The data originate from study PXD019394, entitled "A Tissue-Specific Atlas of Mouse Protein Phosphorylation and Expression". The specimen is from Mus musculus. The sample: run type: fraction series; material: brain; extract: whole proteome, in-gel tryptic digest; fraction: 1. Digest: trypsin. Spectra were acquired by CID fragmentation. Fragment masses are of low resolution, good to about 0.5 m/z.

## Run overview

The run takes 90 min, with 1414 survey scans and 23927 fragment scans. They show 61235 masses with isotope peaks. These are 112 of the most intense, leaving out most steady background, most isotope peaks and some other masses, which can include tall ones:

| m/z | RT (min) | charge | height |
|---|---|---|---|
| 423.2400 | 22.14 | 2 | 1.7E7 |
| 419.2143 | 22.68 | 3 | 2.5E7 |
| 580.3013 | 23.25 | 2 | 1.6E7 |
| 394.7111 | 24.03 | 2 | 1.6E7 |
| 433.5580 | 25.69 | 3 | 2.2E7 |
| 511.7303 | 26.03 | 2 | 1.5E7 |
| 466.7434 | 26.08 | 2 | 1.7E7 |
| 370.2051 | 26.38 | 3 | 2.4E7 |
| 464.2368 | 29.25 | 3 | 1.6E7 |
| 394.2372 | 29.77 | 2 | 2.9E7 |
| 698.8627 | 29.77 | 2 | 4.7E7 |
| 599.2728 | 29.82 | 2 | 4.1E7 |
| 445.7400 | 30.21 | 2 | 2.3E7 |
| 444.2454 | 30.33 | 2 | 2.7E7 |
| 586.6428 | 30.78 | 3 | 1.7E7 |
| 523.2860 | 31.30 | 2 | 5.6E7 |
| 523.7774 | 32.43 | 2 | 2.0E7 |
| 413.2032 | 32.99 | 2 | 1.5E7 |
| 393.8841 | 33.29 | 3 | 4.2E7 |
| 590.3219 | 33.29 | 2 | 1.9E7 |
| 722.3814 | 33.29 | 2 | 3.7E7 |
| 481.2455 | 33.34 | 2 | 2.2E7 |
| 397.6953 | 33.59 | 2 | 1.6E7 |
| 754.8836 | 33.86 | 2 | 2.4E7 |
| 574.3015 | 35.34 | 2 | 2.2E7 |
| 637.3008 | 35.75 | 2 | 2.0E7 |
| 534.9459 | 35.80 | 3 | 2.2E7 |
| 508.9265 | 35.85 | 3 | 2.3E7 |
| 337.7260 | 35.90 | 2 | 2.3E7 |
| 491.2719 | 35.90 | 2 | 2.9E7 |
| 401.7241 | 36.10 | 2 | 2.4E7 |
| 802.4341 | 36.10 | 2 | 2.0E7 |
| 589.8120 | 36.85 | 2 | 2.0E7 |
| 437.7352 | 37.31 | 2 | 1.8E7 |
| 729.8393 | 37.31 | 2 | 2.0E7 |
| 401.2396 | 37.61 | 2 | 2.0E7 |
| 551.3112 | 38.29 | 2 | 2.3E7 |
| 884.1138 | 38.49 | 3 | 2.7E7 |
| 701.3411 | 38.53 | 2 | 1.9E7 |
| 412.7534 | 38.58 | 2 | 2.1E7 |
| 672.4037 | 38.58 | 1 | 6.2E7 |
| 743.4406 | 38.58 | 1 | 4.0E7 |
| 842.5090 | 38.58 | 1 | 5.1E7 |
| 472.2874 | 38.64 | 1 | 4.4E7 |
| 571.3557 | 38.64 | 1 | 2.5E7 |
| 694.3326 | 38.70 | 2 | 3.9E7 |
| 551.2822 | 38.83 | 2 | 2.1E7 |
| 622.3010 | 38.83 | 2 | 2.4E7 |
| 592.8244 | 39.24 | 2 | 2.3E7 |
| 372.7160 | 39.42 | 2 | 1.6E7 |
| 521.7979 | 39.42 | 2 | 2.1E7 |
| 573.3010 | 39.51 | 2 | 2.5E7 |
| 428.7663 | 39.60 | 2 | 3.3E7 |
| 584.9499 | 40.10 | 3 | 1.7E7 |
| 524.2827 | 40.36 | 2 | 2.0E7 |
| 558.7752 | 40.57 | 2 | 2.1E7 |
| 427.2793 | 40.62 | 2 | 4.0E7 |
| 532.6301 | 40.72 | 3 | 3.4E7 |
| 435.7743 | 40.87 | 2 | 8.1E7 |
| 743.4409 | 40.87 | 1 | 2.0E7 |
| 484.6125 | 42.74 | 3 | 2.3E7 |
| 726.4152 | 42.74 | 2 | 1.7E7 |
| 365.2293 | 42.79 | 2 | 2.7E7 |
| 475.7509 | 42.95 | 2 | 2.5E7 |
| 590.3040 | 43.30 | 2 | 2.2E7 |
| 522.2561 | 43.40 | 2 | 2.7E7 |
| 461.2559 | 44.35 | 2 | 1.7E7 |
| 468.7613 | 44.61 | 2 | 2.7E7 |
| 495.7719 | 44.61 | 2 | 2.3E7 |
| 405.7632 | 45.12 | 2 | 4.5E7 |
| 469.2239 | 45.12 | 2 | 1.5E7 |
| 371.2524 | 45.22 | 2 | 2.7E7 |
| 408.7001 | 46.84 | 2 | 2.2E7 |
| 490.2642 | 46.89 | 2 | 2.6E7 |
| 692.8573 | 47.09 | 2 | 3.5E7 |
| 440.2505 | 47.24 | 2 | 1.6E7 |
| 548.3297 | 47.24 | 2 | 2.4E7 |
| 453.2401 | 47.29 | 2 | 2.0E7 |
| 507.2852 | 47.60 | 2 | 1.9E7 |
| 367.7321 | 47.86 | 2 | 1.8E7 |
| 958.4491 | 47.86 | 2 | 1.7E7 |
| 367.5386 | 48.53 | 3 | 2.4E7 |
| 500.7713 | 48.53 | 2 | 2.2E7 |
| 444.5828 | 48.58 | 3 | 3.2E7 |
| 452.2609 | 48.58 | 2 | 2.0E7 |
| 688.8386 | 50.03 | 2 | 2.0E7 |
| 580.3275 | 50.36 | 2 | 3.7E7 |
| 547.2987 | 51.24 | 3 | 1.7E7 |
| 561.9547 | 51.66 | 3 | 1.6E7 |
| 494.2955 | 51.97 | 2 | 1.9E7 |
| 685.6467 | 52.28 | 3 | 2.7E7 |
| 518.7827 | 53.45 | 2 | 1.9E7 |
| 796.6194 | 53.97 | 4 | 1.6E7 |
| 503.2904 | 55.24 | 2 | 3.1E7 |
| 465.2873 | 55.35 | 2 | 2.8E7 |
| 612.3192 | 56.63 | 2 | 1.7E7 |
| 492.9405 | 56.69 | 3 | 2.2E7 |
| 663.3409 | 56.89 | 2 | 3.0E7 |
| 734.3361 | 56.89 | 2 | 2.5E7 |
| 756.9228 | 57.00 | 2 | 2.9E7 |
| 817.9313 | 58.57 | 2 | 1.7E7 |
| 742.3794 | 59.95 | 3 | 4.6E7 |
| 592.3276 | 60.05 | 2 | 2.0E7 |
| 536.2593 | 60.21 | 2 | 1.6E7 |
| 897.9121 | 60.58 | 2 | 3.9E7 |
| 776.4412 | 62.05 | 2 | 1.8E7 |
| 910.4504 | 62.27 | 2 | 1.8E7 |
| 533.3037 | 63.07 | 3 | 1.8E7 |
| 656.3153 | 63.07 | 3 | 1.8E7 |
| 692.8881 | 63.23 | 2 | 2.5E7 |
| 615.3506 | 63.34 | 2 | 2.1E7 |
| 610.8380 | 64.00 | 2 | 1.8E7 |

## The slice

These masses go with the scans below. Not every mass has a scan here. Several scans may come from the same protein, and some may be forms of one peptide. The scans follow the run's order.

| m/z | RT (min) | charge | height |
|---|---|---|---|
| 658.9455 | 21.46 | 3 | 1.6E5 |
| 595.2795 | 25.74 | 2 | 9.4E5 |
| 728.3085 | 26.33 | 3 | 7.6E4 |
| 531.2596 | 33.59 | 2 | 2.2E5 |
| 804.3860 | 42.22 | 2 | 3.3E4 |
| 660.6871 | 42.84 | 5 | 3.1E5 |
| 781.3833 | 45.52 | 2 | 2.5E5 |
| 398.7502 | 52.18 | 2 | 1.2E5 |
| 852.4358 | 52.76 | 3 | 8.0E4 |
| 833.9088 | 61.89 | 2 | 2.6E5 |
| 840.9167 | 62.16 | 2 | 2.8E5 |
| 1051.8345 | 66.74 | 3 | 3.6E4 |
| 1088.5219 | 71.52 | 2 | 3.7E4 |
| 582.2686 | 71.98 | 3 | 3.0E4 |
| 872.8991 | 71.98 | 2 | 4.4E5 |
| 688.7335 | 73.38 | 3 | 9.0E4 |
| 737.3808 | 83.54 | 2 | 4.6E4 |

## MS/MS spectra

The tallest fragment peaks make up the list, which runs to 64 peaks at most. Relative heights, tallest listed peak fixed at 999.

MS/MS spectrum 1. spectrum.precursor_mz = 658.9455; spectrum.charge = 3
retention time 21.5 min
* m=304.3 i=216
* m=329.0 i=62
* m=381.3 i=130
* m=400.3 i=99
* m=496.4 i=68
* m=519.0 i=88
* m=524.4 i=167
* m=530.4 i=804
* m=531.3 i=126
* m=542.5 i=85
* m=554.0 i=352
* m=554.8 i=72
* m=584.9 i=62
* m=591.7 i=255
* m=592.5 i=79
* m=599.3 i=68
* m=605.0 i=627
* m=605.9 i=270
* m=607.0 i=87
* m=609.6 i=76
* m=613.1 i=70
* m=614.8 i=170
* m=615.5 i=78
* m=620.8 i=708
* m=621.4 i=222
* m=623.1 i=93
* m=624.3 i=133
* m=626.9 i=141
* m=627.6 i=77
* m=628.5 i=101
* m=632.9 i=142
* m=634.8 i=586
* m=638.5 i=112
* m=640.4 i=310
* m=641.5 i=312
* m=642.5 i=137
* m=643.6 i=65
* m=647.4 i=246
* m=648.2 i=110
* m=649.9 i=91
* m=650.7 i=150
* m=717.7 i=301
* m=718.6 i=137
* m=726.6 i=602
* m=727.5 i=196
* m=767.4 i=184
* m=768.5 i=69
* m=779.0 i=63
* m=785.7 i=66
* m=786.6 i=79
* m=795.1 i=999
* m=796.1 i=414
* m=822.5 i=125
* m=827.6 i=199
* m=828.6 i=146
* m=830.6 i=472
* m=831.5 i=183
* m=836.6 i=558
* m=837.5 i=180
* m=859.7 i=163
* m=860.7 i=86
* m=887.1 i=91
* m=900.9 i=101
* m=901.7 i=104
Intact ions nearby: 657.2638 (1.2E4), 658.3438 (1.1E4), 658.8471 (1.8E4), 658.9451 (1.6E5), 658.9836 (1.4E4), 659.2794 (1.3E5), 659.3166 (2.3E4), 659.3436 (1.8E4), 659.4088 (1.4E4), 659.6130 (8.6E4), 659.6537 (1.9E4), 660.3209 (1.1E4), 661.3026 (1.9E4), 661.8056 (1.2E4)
Ions assigned: [(304.3, "y2"), (605.0, "y9^2"), (726.6, "y11^2"), (795.1, "y12^2"), (530.4, "y12^3"), (830.6, "y13^2"), (887.1, "y14^2"), (620.8, "y15^3"), (524.4, "b5"), (767.4, "b7"), (836.6, "b14^2"), (900.9, "b15^2"), (827.6, "b14-H2O^2"), (496.4, "a5"), (554.0, "y13^3 or y8^2"), (768.5, "b7 M+1")]
Match: DSLAHQDTC(+57.02)ENDREER
Reliability: almost certain, 99%
Not ruled out: none
From: Ankyrin-2 (Ank2, Q8C8R3)

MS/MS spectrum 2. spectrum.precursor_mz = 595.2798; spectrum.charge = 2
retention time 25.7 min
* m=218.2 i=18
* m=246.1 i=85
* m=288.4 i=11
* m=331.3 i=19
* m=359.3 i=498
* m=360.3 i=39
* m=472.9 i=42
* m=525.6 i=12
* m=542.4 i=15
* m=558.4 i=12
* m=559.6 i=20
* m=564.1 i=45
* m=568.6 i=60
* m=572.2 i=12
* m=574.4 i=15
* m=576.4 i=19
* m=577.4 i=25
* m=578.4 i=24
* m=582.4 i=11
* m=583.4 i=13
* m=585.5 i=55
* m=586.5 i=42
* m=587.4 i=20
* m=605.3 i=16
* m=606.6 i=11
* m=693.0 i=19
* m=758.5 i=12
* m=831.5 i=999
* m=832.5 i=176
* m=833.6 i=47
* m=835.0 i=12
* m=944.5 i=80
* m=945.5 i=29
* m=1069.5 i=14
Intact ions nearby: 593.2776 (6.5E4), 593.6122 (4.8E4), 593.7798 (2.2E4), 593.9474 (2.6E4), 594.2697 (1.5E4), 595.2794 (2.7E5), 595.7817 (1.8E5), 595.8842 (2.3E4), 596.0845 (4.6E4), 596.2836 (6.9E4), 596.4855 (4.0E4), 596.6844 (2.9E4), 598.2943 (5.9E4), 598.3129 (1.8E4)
Ions assigned: [(831.5, "y8"), (944.5, "y9"), (472.9, "y9^2"), (246.1, "b2"), (359.3, "b3"), (585.5, "b5"), (360.3, "b3 M+1"), (832.5, "y8 M+1"), (945.5, "y9 M+1")]
Match: C(+71.04)AIPEGNESAK
Reliability: about even, 40%
Not ruled out: none
From: Ankyrin-2 (Ank2, Q8C8R3), if the peptide is right

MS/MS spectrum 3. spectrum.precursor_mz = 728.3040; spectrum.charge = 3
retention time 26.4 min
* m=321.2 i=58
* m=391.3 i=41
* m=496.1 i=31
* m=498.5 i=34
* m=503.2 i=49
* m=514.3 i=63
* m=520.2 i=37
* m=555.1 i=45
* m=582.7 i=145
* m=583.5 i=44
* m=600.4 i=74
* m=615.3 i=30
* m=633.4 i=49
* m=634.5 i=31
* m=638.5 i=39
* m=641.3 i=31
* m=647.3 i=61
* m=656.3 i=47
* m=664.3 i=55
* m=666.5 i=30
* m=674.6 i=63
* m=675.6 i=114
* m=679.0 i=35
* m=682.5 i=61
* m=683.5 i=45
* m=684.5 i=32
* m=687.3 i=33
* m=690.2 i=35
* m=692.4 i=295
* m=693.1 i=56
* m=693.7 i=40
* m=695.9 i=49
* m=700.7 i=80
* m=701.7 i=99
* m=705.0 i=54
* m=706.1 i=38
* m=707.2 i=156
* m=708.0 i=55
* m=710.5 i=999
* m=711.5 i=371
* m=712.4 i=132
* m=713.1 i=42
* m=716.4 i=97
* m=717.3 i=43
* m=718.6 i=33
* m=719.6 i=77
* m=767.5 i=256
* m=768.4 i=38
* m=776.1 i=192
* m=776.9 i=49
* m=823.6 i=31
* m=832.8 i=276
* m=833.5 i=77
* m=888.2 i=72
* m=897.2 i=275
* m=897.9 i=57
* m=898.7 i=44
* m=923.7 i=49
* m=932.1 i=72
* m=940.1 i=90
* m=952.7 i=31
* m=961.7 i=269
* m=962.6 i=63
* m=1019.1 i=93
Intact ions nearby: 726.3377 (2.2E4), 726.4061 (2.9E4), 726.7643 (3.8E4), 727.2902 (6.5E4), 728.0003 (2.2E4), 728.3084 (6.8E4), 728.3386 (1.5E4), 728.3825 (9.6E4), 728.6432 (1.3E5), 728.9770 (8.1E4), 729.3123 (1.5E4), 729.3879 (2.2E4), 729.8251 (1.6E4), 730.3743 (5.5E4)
Ions assigned: [(321.2, "y2"), (582.7, "y10^2"), (647.3, "y11^2"), (776.1, "y13^2"), (832.8, "y14^2"), (897.2, "y15^2"), (961.7, "y16^2"), (520.2, "b4")]
Match: M(+15.99)NEEIQEEPATSEDKDC(+71.04)K
Reliability: about even, 40%
Not ruled out: none
From: Ankyrin-2 (Ank2, Q8C8R3), if the peptide is right

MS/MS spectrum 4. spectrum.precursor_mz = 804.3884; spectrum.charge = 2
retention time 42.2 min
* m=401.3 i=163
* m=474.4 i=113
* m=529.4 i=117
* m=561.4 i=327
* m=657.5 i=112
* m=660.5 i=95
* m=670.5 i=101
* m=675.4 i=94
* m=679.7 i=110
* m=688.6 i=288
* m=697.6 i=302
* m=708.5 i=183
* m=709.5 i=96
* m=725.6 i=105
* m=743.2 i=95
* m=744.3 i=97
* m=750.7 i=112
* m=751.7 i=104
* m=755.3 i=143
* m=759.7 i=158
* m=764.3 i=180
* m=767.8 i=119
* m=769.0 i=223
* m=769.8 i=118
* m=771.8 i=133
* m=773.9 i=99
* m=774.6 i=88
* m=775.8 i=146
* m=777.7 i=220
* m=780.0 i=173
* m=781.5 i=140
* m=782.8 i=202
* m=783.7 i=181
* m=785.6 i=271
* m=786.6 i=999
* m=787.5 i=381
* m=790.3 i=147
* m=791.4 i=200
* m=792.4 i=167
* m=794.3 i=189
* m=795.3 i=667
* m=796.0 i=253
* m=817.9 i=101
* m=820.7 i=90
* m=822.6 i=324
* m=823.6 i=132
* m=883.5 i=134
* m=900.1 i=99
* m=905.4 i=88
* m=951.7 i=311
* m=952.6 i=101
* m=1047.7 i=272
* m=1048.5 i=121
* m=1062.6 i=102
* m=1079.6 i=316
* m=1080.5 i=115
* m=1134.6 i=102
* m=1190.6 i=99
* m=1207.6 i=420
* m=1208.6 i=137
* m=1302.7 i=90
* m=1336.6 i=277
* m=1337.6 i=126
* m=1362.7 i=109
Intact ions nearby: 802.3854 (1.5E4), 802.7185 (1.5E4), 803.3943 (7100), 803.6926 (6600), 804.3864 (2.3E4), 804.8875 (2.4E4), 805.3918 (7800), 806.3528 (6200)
Ions assigned: [(474.4, "y4"), (561.4, "y5"), (708.5, "y6"), (822.6, "y7"), (951.7, "y8"), (1079.6, "y9"), (1207.6, "y10"), (1336.6, "y11"), (725.6, "y12^2"), (401.3, "b3"), (529.4, "b4"), (657.5, "b5"), (786.6, "b6"), (1047.7, "b8"), (1134.6, "b9"), (1362.7, "b11"), (1062.6, "y9-NH3"), (1190.6, "y10-NH3"), (883.5, "b7-NH3"), (795.3, "precursor-H2O^2"), (709.5, "y6 M+1"), (787.5, "b6 M+1"), (823.6, "y7 M+1"), (952.6, "y8 M+1"), (1048.5, "b8 M+1"), (1080.5, "y9 M+1"), (1208.6, "y10 M+1"), (1337.6, "y11 M+1")]
Match: (+57.02)-TLEQQENFSEVAR
Reliability: highly likely, 85%
Not ruled out: TLE(+57.02)QQENFSEVAR (less likely, 5%)
From: Ankyrin-2 (Ank2, Q8C8R3)

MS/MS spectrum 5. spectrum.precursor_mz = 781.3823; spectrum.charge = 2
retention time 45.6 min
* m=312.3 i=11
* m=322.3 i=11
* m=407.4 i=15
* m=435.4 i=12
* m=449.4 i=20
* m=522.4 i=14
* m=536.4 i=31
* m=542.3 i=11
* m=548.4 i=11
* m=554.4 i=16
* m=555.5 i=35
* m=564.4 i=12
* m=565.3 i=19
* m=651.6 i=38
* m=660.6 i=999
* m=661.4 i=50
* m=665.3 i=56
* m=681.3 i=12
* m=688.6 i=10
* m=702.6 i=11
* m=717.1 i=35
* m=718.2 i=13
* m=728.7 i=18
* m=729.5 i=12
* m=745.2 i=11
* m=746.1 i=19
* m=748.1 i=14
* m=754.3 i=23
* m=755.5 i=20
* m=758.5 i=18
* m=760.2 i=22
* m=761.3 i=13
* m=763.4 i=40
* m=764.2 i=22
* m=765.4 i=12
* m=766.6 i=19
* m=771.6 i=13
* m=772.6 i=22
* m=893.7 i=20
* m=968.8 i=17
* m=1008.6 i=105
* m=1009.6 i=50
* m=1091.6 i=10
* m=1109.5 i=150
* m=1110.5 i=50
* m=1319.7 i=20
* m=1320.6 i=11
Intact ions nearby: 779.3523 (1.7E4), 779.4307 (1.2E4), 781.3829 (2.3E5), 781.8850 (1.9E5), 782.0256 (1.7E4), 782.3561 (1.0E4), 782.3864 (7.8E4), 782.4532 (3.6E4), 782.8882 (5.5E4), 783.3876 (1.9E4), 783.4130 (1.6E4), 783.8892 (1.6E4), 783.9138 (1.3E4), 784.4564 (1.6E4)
Ions assigned: [(449.4, "y4"), (665.3, "y6"), (1008.6, "y9"), (1109.5, "y10"), (555.5, "y10^2"), (660.6, "y12^2"), (717.1, "y13^2"), (536.4, "b5-H2O"), (772.6, "precursor-H2O^2"), (1009.6, "y9 M+1"), (1110.5, "y10 M+1")]
Match: ELPITN(+0.98)DITDSSQK
Reliability: highly likely, 95%
Not ruled out: none
From: Ankyrin-2 (Ank2, Q8C8R3)

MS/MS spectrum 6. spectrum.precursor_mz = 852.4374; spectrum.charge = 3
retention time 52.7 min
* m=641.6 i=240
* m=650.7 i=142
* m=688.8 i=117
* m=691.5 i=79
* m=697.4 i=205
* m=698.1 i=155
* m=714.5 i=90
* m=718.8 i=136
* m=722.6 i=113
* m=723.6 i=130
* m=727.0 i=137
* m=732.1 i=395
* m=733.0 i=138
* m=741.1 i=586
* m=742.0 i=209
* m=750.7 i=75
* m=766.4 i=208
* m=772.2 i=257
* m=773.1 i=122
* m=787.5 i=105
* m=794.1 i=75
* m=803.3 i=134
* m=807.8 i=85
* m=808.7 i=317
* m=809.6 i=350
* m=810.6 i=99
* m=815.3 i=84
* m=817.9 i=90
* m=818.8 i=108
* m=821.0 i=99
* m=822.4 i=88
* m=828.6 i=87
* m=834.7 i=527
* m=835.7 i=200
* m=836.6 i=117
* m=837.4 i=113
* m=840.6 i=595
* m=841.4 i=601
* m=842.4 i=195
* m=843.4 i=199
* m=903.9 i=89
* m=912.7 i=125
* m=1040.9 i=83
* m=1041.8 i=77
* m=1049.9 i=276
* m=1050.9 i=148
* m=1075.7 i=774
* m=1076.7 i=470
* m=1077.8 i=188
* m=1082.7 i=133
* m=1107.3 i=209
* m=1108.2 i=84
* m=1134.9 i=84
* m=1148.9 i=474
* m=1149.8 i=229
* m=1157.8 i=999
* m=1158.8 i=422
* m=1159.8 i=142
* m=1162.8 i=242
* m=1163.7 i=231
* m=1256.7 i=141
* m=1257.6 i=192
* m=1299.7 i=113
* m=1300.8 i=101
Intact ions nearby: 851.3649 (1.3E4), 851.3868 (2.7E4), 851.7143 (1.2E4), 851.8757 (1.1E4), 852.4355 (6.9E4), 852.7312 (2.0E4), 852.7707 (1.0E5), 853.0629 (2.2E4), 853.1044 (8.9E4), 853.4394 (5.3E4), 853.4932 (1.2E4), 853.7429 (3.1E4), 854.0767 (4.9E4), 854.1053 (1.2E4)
Ions assigned: [(750.7, "y6"), (1075.7, "y9"), (1162.8, "y10"), (1299.7, "y11"), (650.7, "y11^2"), (1049.9, "y18^2"), (1107.3, "y19^2"), (1157.8, "y20^2"), (1256.7, "b11"), (697.4, "b12^2"), (741.1, "b13^2"), (1134.9, "b20^2"), (732.1, "b13-H2O^2"), (1076.7, "y9 M+1"), (1300.8, "y11 M+1")]
Match: IQTDTC(+71.04)HSTVVHSPEVYSVIIR
Reliability: more likely than not, 70%
Not ruled out: none
From: Ankyrin-2 (Ank2, Q8C8R3), if the peptide is right

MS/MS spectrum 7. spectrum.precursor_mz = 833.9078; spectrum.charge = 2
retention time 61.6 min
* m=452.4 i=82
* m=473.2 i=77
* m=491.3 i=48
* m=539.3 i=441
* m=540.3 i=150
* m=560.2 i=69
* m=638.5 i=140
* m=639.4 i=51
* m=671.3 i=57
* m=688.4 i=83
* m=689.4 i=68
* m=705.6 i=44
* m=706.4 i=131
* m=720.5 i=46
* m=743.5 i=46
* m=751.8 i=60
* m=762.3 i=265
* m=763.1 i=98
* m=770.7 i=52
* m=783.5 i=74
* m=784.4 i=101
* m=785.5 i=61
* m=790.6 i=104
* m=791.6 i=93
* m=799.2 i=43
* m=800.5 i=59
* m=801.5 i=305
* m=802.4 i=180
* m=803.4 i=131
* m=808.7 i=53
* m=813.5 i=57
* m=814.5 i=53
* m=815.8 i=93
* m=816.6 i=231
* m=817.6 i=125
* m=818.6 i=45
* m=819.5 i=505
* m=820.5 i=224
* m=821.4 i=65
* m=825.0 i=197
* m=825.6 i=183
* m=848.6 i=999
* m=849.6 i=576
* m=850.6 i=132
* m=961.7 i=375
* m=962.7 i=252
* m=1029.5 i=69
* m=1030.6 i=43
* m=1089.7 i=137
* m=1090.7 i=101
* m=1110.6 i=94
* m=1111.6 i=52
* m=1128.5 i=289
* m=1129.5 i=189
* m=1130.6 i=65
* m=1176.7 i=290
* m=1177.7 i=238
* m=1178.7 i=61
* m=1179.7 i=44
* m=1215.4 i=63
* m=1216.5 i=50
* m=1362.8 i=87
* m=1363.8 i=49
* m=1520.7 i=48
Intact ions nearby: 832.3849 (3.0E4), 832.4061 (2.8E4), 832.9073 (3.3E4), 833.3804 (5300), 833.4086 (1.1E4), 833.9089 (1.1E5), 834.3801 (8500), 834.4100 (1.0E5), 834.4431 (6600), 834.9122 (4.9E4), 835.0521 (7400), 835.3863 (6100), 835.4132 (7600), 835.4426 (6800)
Ions assigned: [(452.4, "y4"), (539.3, "y5"), (638.5, "y6"), (848.6, "y8"), (961.7, "y9"), (1089.7, "y10"), (1176.7, "y11"), (1362.8, "y13"), (762.3, "y14^2"), (491.3, "b5"), (706.4, "b7"), (819.5, "b8"), (1029.5, "b10"), (1128.5, "b11"), (1520.7, "b15"), (473.2, "b5-H2O"), (560.2, "b6-H2O"), (688.4, "b7-H2O"), (801.5, "b8-H2O"), (1110.6, "b11-H2O"), (825.0, "precursor-H2O^2"), (540.3, "y5 M+1"), (639.4, "y6 M+1"), (820.5, "b8 M+1"), (849.6, "y8 M+1"), (962.7, "y9 M+1"), (1030.6, "b10 M+1"), (1090.7, "y10 M+1"), (1129.5, "b11 M+1"), (1177.7, "y11 M+1"), (1363.8, "y13 M+1")]
Match: GSC(+57.02)GESQLPLVSSAFK
Reliability: almost certain, 99%
Not ruled out: none
From: Ankyrin-2 (Ank2, Q8C8R3)

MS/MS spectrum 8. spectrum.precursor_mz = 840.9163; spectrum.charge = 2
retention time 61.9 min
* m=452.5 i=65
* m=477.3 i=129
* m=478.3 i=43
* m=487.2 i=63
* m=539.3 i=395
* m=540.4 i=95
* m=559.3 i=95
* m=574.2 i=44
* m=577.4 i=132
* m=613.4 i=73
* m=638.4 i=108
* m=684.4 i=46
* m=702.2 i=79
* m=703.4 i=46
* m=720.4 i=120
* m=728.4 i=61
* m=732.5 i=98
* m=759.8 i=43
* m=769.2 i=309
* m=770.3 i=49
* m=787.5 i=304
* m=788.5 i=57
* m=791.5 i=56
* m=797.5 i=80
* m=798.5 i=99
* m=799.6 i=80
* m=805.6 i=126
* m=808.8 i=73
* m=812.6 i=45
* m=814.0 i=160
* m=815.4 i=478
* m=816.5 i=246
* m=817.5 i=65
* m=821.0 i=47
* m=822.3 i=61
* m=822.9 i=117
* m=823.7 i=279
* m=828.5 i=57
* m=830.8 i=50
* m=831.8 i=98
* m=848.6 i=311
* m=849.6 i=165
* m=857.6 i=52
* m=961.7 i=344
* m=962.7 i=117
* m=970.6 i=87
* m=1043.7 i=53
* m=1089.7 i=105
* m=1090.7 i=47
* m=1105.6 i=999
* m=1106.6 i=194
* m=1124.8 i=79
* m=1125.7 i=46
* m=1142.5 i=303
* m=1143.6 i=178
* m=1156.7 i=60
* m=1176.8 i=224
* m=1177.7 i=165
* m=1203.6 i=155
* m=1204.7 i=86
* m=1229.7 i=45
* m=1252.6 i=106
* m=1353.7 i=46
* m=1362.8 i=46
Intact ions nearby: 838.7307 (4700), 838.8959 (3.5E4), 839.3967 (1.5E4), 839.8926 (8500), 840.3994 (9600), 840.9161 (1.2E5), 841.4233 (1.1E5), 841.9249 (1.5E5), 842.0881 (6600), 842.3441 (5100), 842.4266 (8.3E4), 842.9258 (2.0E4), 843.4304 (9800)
Relative to scan 7, the neutral mass is about 14.02 Da heavier. Recurring here: scan 7's y4, y5, y6, y8, y9, y10, y11 and y13. Shifted by that mass, divided by the ion's charge: scan 7's b7 to 720.4, b11 to 1142.5, y14^2 to 769.2.
Ions assigned: [(452.5, "y4"), (539.3, "y5"), (638.4, "y6"), (848.6, "y8"), (961.7, "y9"), (1089.7, "y10"), (1176.8, "y11"), (1362.8, "y13"), (769.2, "y14^2"), (812.6, "y15^2"), (720.4, "b7"), (1142.5, "b11"), (1229.7, "b12"), (487.2, "b5-H2O"), (574.2, "b6-H2O"), (702.2, "b7-H2O"), (815.4, "b8-H2O"), (477.3, "a5"), (540.4, "y5 M+1"), (816.5, "b8-H2O M+1"), (849.6, "y8 M+1"), (962.7, "y9 M+1"), (1090.7, "y10 M+1"), (1143.6, "b11 M+1"), (1177.7, "y11 M+1")]
Match: GSC(+71.04)GESQLPLVSSAFK
Reliability: highly likely, 90%
Not ruled out: none
From: Ankyrin-2 (Ank2, Q8C8R3)

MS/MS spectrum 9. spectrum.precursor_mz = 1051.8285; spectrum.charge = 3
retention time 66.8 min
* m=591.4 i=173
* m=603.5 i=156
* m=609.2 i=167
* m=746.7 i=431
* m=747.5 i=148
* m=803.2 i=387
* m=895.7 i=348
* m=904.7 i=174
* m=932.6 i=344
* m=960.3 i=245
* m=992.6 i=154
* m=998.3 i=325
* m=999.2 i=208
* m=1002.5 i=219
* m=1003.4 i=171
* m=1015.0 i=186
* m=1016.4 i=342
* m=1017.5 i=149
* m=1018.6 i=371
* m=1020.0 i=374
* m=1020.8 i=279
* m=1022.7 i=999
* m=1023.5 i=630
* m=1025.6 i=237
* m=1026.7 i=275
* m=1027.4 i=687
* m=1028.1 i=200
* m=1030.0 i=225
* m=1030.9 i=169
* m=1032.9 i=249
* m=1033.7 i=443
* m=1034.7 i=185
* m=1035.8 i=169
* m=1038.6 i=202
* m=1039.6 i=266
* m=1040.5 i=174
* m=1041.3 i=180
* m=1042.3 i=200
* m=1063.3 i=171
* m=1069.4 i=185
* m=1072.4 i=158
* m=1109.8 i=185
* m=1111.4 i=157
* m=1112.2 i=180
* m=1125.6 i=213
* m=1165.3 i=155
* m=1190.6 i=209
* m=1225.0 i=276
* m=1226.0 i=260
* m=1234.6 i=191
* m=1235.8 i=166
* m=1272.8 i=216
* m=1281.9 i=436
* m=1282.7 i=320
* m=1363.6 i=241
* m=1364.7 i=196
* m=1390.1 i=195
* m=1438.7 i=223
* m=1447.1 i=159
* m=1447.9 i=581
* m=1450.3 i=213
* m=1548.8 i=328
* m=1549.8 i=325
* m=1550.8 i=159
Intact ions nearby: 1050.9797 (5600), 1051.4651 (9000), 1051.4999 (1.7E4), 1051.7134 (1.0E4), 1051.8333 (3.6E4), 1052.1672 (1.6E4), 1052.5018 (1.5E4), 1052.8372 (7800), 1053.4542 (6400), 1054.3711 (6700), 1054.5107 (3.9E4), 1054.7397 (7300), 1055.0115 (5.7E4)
Ions assigned: [(591.4, "y5"), (904.7, "y8"), (1033.7, "y9"), (603.5, "b5"), (932.6, "b8"), (1069.4, "b9"), (1363.6, "b11"), (803.2, "b13^2"), (895.7, "b15^2"), (960.3, "b16^2"), (1125.6, "b19^2"), (1390.1, "b24^2"), (1447.9, "b25^2"), (746.7, "b12^2 or y13^2"), (1034.7, "y9 M+1")]
Match: RPYADESLHFFQIGQESN(+0.98)EEAISEDLK
Reliability: more likely than not, 80%
Not ruled out: RPYADESLHFFQIGQESNEEAISEDLK via the M+1 peak (less likely, 5%)
From: Ankyrin-2 (Ank2, Q8C8R3)

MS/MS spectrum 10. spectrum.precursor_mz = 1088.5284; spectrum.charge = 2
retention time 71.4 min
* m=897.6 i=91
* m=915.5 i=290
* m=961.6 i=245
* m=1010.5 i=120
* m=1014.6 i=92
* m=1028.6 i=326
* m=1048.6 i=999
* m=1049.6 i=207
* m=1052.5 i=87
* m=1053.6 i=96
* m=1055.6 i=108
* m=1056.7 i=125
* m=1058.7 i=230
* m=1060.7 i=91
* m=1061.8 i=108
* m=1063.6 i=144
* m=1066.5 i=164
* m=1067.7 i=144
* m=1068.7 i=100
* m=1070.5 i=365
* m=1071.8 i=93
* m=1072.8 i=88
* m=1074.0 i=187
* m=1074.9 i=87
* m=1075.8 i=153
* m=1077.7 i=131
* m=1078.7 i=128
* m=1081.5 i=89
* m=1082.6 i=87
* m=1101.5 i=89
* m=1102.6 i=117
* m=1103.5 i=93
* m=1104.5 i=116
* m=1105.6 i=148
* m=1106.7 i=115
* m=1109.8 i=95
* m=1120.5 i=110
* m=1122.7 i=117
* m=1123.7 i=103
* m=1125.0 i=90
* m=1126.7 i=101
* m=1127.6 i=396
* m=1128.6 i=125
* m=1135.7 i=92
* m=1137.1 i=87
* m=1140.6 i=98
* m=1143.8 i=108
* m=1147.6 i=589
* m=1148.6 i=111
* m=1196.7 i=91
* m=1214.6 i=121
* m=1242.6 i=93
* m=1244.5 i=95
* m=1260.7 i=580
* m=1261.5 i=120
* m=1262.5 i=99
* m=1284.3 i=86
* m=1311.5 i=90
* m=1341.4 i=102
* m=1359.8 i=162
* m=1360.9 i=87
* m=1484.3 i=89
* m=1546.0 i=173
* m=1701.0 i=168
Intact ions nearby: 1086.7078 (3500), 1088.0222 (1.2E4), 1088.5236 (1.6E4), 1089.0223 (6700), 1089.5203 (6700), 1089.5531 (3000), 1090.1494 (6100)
Ions assigned: [(961.6, "y8"), (1048.6, "y9"), (1147.6, "y10"), (1260.7, "y11"), (1359.8, "y12"), (1546.0, "y13"), (915.5, "b7"), (1028.6, "b8"), (1127.6, "b9"), (1214.6, "b10"), (1701.0, "b14"), (897.6, "b7-H2O"), (1010.5, "b8-H2O"), (1196.7, "b10-H2O"), (1049.6, "y9 M+1"), (1128.6, "b9 M+1"), (1148.6, "y10 M+1"), (1261.5, "y11 M+1"), (1360.9, "y12 M+1")]
Match: ELEEEWVIVSDEEIQEAK via the M+1 peak
Reliability: highly likely, 90%
Not ruled out: none
From: Ankyrin-2 (Ank2, Q8C8R3)

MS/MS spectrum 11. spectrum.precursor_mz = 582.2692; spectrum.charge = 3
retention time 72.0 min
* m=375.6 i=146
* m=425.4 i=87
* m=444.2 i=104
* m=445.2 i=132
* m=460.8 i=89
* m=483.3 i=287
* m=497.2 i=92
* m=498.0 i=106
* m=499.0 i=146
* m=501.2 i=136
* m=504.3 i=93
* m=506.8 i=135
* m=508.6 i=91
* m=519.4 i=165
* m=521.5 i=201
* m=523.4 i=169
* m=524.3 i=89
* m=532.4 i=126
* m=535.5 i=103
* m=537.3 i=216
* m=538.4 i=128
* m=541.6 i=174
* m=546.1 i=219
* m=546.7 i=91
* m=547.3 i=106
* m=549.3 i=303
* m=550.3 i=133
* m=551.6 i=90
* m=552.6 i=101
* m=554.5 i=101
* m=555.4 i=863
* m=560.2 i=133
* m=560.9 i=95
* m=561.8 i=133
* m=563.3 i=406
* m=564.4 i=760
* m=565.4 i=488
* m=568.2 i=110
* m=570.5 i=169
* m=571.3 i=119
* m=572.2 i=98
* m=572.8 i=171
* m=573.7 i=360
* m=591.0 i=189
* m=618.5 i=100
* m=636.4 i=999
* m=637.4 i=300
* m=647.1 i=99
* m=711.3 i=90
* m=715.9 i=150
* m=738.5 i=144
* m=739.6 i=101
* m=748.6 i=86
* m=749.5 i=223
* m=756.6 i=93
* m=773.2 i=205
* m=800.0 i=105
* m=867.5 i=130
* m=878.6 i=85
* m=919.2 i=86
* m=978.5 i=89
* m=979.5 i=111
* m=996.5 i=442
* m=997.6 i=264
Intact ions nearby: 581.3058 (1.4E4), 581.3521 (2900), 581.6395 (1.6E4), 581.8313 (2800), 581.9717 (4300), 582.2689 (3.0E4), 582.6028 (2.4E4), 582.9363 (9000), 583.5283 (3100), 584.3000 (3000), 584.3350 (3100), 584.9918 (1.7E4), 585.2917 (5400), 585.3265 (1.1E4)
Ions assigned: [(549.3, "y5"), (636.4, "y6"), (749.5, "y7"), (878.6, "y8"), (504.3, "y9^2"), (715.9, "y12^2"), (444.2, "b4"), (738.5, "b6"), (867.5, "b7"), (996.5, "b8"), (499.0, "b8^2"), (555.4, "b9^2"), (756.6, "b13^2"), (800.0, "b14^2"), (550.3, "y5 M+1"), (637.4, "y6 M+1"), (997.6, "b8 M+1")]
Match: NSIEFFEEISDEASK
Reliability: almost certain, 99%
Not ruled out: none
From: Ankyrin-2 (Ank2, Q8C8R3)

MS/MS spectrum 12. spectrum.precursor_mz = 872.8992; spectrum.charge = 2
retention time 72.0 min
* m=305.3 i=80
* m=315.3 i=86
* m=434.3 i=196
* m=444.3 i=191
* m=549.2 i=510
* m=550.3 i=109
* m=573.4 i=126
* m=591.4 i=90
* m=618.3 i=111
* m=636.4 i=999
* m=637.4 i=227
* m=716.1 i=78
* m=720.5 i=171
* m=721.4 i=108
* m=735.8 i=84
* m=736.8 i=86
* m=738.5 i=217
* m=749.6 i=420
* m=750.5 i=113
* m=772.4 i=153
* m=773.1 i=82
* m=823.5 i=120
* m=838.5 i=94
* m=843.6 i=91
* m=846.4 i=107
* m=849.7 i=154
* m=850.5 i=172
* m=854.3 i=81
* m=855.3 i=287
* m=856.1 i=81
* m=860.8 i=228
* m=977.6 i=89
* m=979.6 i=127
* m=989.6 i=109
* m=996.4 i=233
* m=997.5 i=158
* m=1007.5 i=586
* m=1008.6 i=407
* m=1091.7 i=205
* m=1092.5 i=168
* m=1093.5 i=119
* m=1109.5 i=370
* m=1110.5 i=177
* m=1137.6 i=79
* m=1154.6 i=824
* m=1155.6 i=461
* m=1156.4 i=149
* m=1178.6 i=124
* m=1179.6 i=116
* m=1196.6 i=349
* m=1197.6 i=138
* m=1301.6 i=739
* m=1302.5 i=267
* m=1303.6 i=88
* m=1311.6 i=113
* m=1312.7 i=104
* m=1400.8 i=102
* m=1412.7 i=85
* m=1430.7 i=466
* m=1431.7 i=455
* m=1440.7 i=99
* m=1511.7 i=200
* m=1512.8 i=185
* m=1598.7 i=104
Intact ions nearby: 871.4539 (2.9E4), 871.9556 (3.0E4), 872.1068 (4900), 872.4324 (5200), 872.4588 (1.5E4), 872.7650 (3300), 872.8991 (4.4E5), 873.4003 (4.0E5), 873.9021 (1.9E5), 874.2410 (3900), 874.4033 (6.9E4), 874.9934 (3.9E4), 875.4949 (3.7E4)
The same neutral mass as scan 11, in a different charge state and at about the same time. The peaks in common include scan 11's b4, b6, b8, y5, y6, y7 and y12^2.
Ions assigned: [(305.3, "y3"), (434.3, "y4"), (549.2, "y5"), (636.4, "y6"), (749.6, "y7"), (1007.5, "y9"), (1154.6, "y10"), (1301.6, "y11"), (1430.7, "y12"), (716.1, "y12^2"), (772.4, "y13^2"), (315.3, "b3"), (444.3, "b4"), (591.4, "b5"), (738.5, "b6"), (996.4, "b8"), (1109.5, "b9"), (1196.6, "b10"), (1311.6, "b11"), (1440.7, "b12"), (1511.7, "b13"), (1598.7, "b14"), (618.3, "y6-H2O"), (1137.6, "y10-NH3"), (573.4, "b5-H2O"), (720.5, "b6-H2O"), (850.5, "b7-NH3"), (1178.6, "b10-H2O"), (1412.7, "y12-H2O or a12"), (550.3, "y5 M+1"), (637.4, "y6 M+1"), (750.5, "y7 M+1"), (997.5, "b8 M+1"), (1008.6, "y9 M+1"), (1110.5, "b9 M+1"), (1155.6, "y10 M+1"), (1197.6, "b10 M+1"), (1302.5, "y11 M+1"), (1312.7, "b11 M+1"), (1431.7, "y12 M+1"), (1512.8, "b13 M+1")]
Match: NSIEFFEEISDEASK
Reliability: almost certain, 99%
Not ruled out: none
From: Ankyrin-2 (Ank2, Q8C8R3)

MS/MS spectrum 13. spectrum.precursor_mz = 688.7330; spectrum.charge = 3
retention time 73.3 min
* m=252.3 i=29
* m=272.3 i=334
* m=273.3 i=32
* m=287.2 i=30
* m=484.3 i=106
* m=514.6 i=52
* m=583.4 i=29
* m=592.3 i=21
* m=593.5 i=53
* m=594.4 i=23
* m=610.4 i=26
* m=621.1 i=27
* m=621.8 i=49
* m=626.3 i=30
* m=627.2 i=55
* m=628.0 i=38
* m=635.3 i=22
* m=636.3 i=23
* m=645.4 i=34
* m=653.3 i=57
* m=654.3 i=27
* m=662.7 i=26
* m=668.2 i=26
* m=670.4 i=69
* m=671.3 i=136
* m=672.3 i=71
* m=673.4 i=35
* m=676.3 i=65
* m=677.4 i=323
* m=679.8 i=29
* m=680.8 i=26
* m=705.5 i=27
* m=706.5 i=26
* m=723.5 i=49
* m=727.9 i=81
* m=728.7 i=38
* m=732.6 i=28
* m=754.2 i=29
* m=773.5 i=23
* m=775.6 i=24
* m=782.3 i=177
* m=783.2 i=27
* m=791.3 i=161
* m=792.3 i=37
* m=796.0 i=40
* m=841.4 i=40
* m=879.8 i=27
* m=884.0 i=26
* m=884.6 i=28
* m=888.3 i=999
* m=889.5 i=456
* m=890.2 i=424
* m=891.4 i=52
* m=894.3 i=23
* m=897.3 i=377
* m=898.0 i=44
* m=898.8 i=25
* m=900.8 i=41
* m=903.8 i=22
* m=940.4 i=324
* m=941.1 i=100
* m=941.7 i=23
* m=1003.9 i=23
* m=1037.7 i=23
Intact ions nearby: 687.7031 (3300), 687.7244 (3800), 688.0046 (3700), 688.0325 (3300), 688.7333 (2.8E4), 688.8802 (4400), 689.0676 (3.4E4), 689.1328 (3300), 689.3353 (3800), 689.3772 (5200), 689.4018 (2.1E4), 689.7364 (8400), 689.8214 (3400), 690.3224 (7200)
Ions assigned: [(272.3, "y2"), (484.3, "y4"), (583.4, "y5"), (671.3, "y12^2"), (727.9, "y13^2"), (940.4, "y17^2"), (287.2, "b3"), (610.4, "b6"), (723.5, "b7"), (1037.7, "b10"), (791.3, "b15^2"), (897.3, "b17^2"), (705.5, "b7-H2O"), (782.3, "b15-H2O^2"), (888.3, "b17-H2O^2")]
Match: GQTPLILSVKPSFLVPDPR
Reliability: almost certain, 99%
Not ruled out: none
From: UPF0606 protein KIAA1549 (Kiaa1549, Q68FD9)

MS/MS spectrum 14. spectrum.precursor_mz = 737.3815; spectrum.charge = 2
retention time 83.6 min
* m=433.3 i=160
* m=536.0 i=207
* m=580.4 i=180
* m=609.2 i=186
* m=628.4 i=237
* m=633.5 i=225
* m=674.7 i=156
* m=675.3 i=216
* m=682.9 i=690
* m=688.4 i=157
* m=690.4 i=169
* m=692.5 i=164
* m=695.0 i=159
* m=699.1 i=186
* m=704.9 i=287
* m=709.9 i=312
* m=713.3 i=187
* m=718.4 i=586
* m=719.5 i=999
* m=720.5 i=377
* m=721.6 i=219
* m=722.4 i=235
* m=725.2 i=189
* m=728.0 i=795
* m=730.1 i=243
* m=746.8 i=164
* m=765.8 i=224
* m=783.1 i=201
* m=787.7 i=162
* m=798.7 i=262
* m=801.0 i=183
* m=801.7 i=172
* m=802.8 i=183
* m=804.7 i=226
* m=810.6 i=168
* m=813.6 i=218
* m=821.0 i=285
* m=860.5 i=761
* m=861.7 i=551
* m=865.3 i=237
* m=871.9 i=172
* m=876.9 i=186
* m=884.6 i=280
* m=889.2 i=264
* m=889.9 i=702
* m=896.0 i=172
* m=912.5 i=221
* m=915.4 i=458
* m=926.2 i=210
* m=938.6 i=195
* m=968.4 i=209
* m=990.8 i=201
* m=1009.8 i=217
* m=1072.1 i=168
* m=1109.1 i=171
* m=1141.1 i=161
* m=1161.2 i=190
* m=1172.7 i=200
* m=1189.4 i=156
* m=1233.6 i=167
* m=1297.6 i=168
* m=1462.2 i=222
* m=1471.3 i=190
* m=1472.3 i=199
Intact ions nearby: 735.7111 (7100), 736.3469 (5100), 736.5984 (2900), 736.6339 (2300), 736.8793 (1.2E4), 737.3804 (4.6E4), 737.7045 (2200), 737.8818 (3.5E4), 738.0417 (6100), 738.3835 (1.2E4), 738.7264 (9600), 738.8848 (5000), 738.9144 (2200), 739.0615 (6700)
Ions assigned: none
Match: not identified

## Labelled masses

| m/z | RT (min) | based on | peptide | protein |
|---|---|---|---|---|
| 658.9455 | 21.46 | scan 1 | DSLAHQDTC(+57.02)ENDREER | Ank2 |
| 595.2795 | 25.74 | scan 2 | C(+71.04)AIPEGNESAK (only a guess) | Ank2, if the peptide is right |
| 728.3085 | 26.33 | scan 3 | M(+15.99)NEEIQEEPATSEDKDC(+71.04)K (only a guess) | Ank2, if the peptide is right |
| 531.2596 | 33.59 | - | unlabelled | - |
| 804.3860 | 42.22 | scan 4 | (+57.02)-TLEQQENFSEVAR (site uncertain) | Ank2 |
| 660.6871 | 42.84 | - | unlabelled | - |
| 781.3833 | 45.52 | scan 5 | ELPITN(+0.98)DITDSSQK | Ank2 |
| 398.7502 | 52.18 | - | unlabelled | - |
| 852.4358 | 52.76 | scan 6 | IQTDTC(+71.04)HSTVVHSPEVYSVIIR (uncertain) | Ank2, if the peptide is right |
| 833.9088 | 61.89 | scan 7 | GSC(+57.02)GESQLPLVSSAFK | Ank2 |
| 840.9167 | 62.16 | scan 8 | GSC(+71.04)GESQLPLVSSAFK | Ank2 |
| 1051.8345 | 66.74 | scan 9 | RPYADESLHFFQIGQESN(+0.98)EEAISEDLK (modification uncertain) | Ank2 |
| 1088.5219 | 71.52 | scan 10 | ELEEEWVIVSDEEIQEAK via the M+1 peak | Ank2 |
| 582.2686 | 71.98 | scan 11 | NSIEFFEEISDEASK | Ank2 |
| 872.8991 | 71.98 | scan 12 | NSIEFFEEISDEASK | Ank2 |
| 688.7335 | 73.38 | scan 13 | GQTPLILSVKPSFLVPDPR | Kiaa1549 |
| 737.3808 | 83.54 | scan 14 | unlabelled | - |

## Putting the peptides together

- Scans 1, 4, 5, 7, 8, 9, 10, 11 and 12: 7 peptides of Ankyrin-2 (Ank2, Q8C8R3). These scans cover residues 1324-1336, 1553-1570, 2241-2254, 2306-2321, 2770-2785, 3079-3105 and 3426-3440 of its 3898 residues. Scans 2, 3 and 6 may belong here too.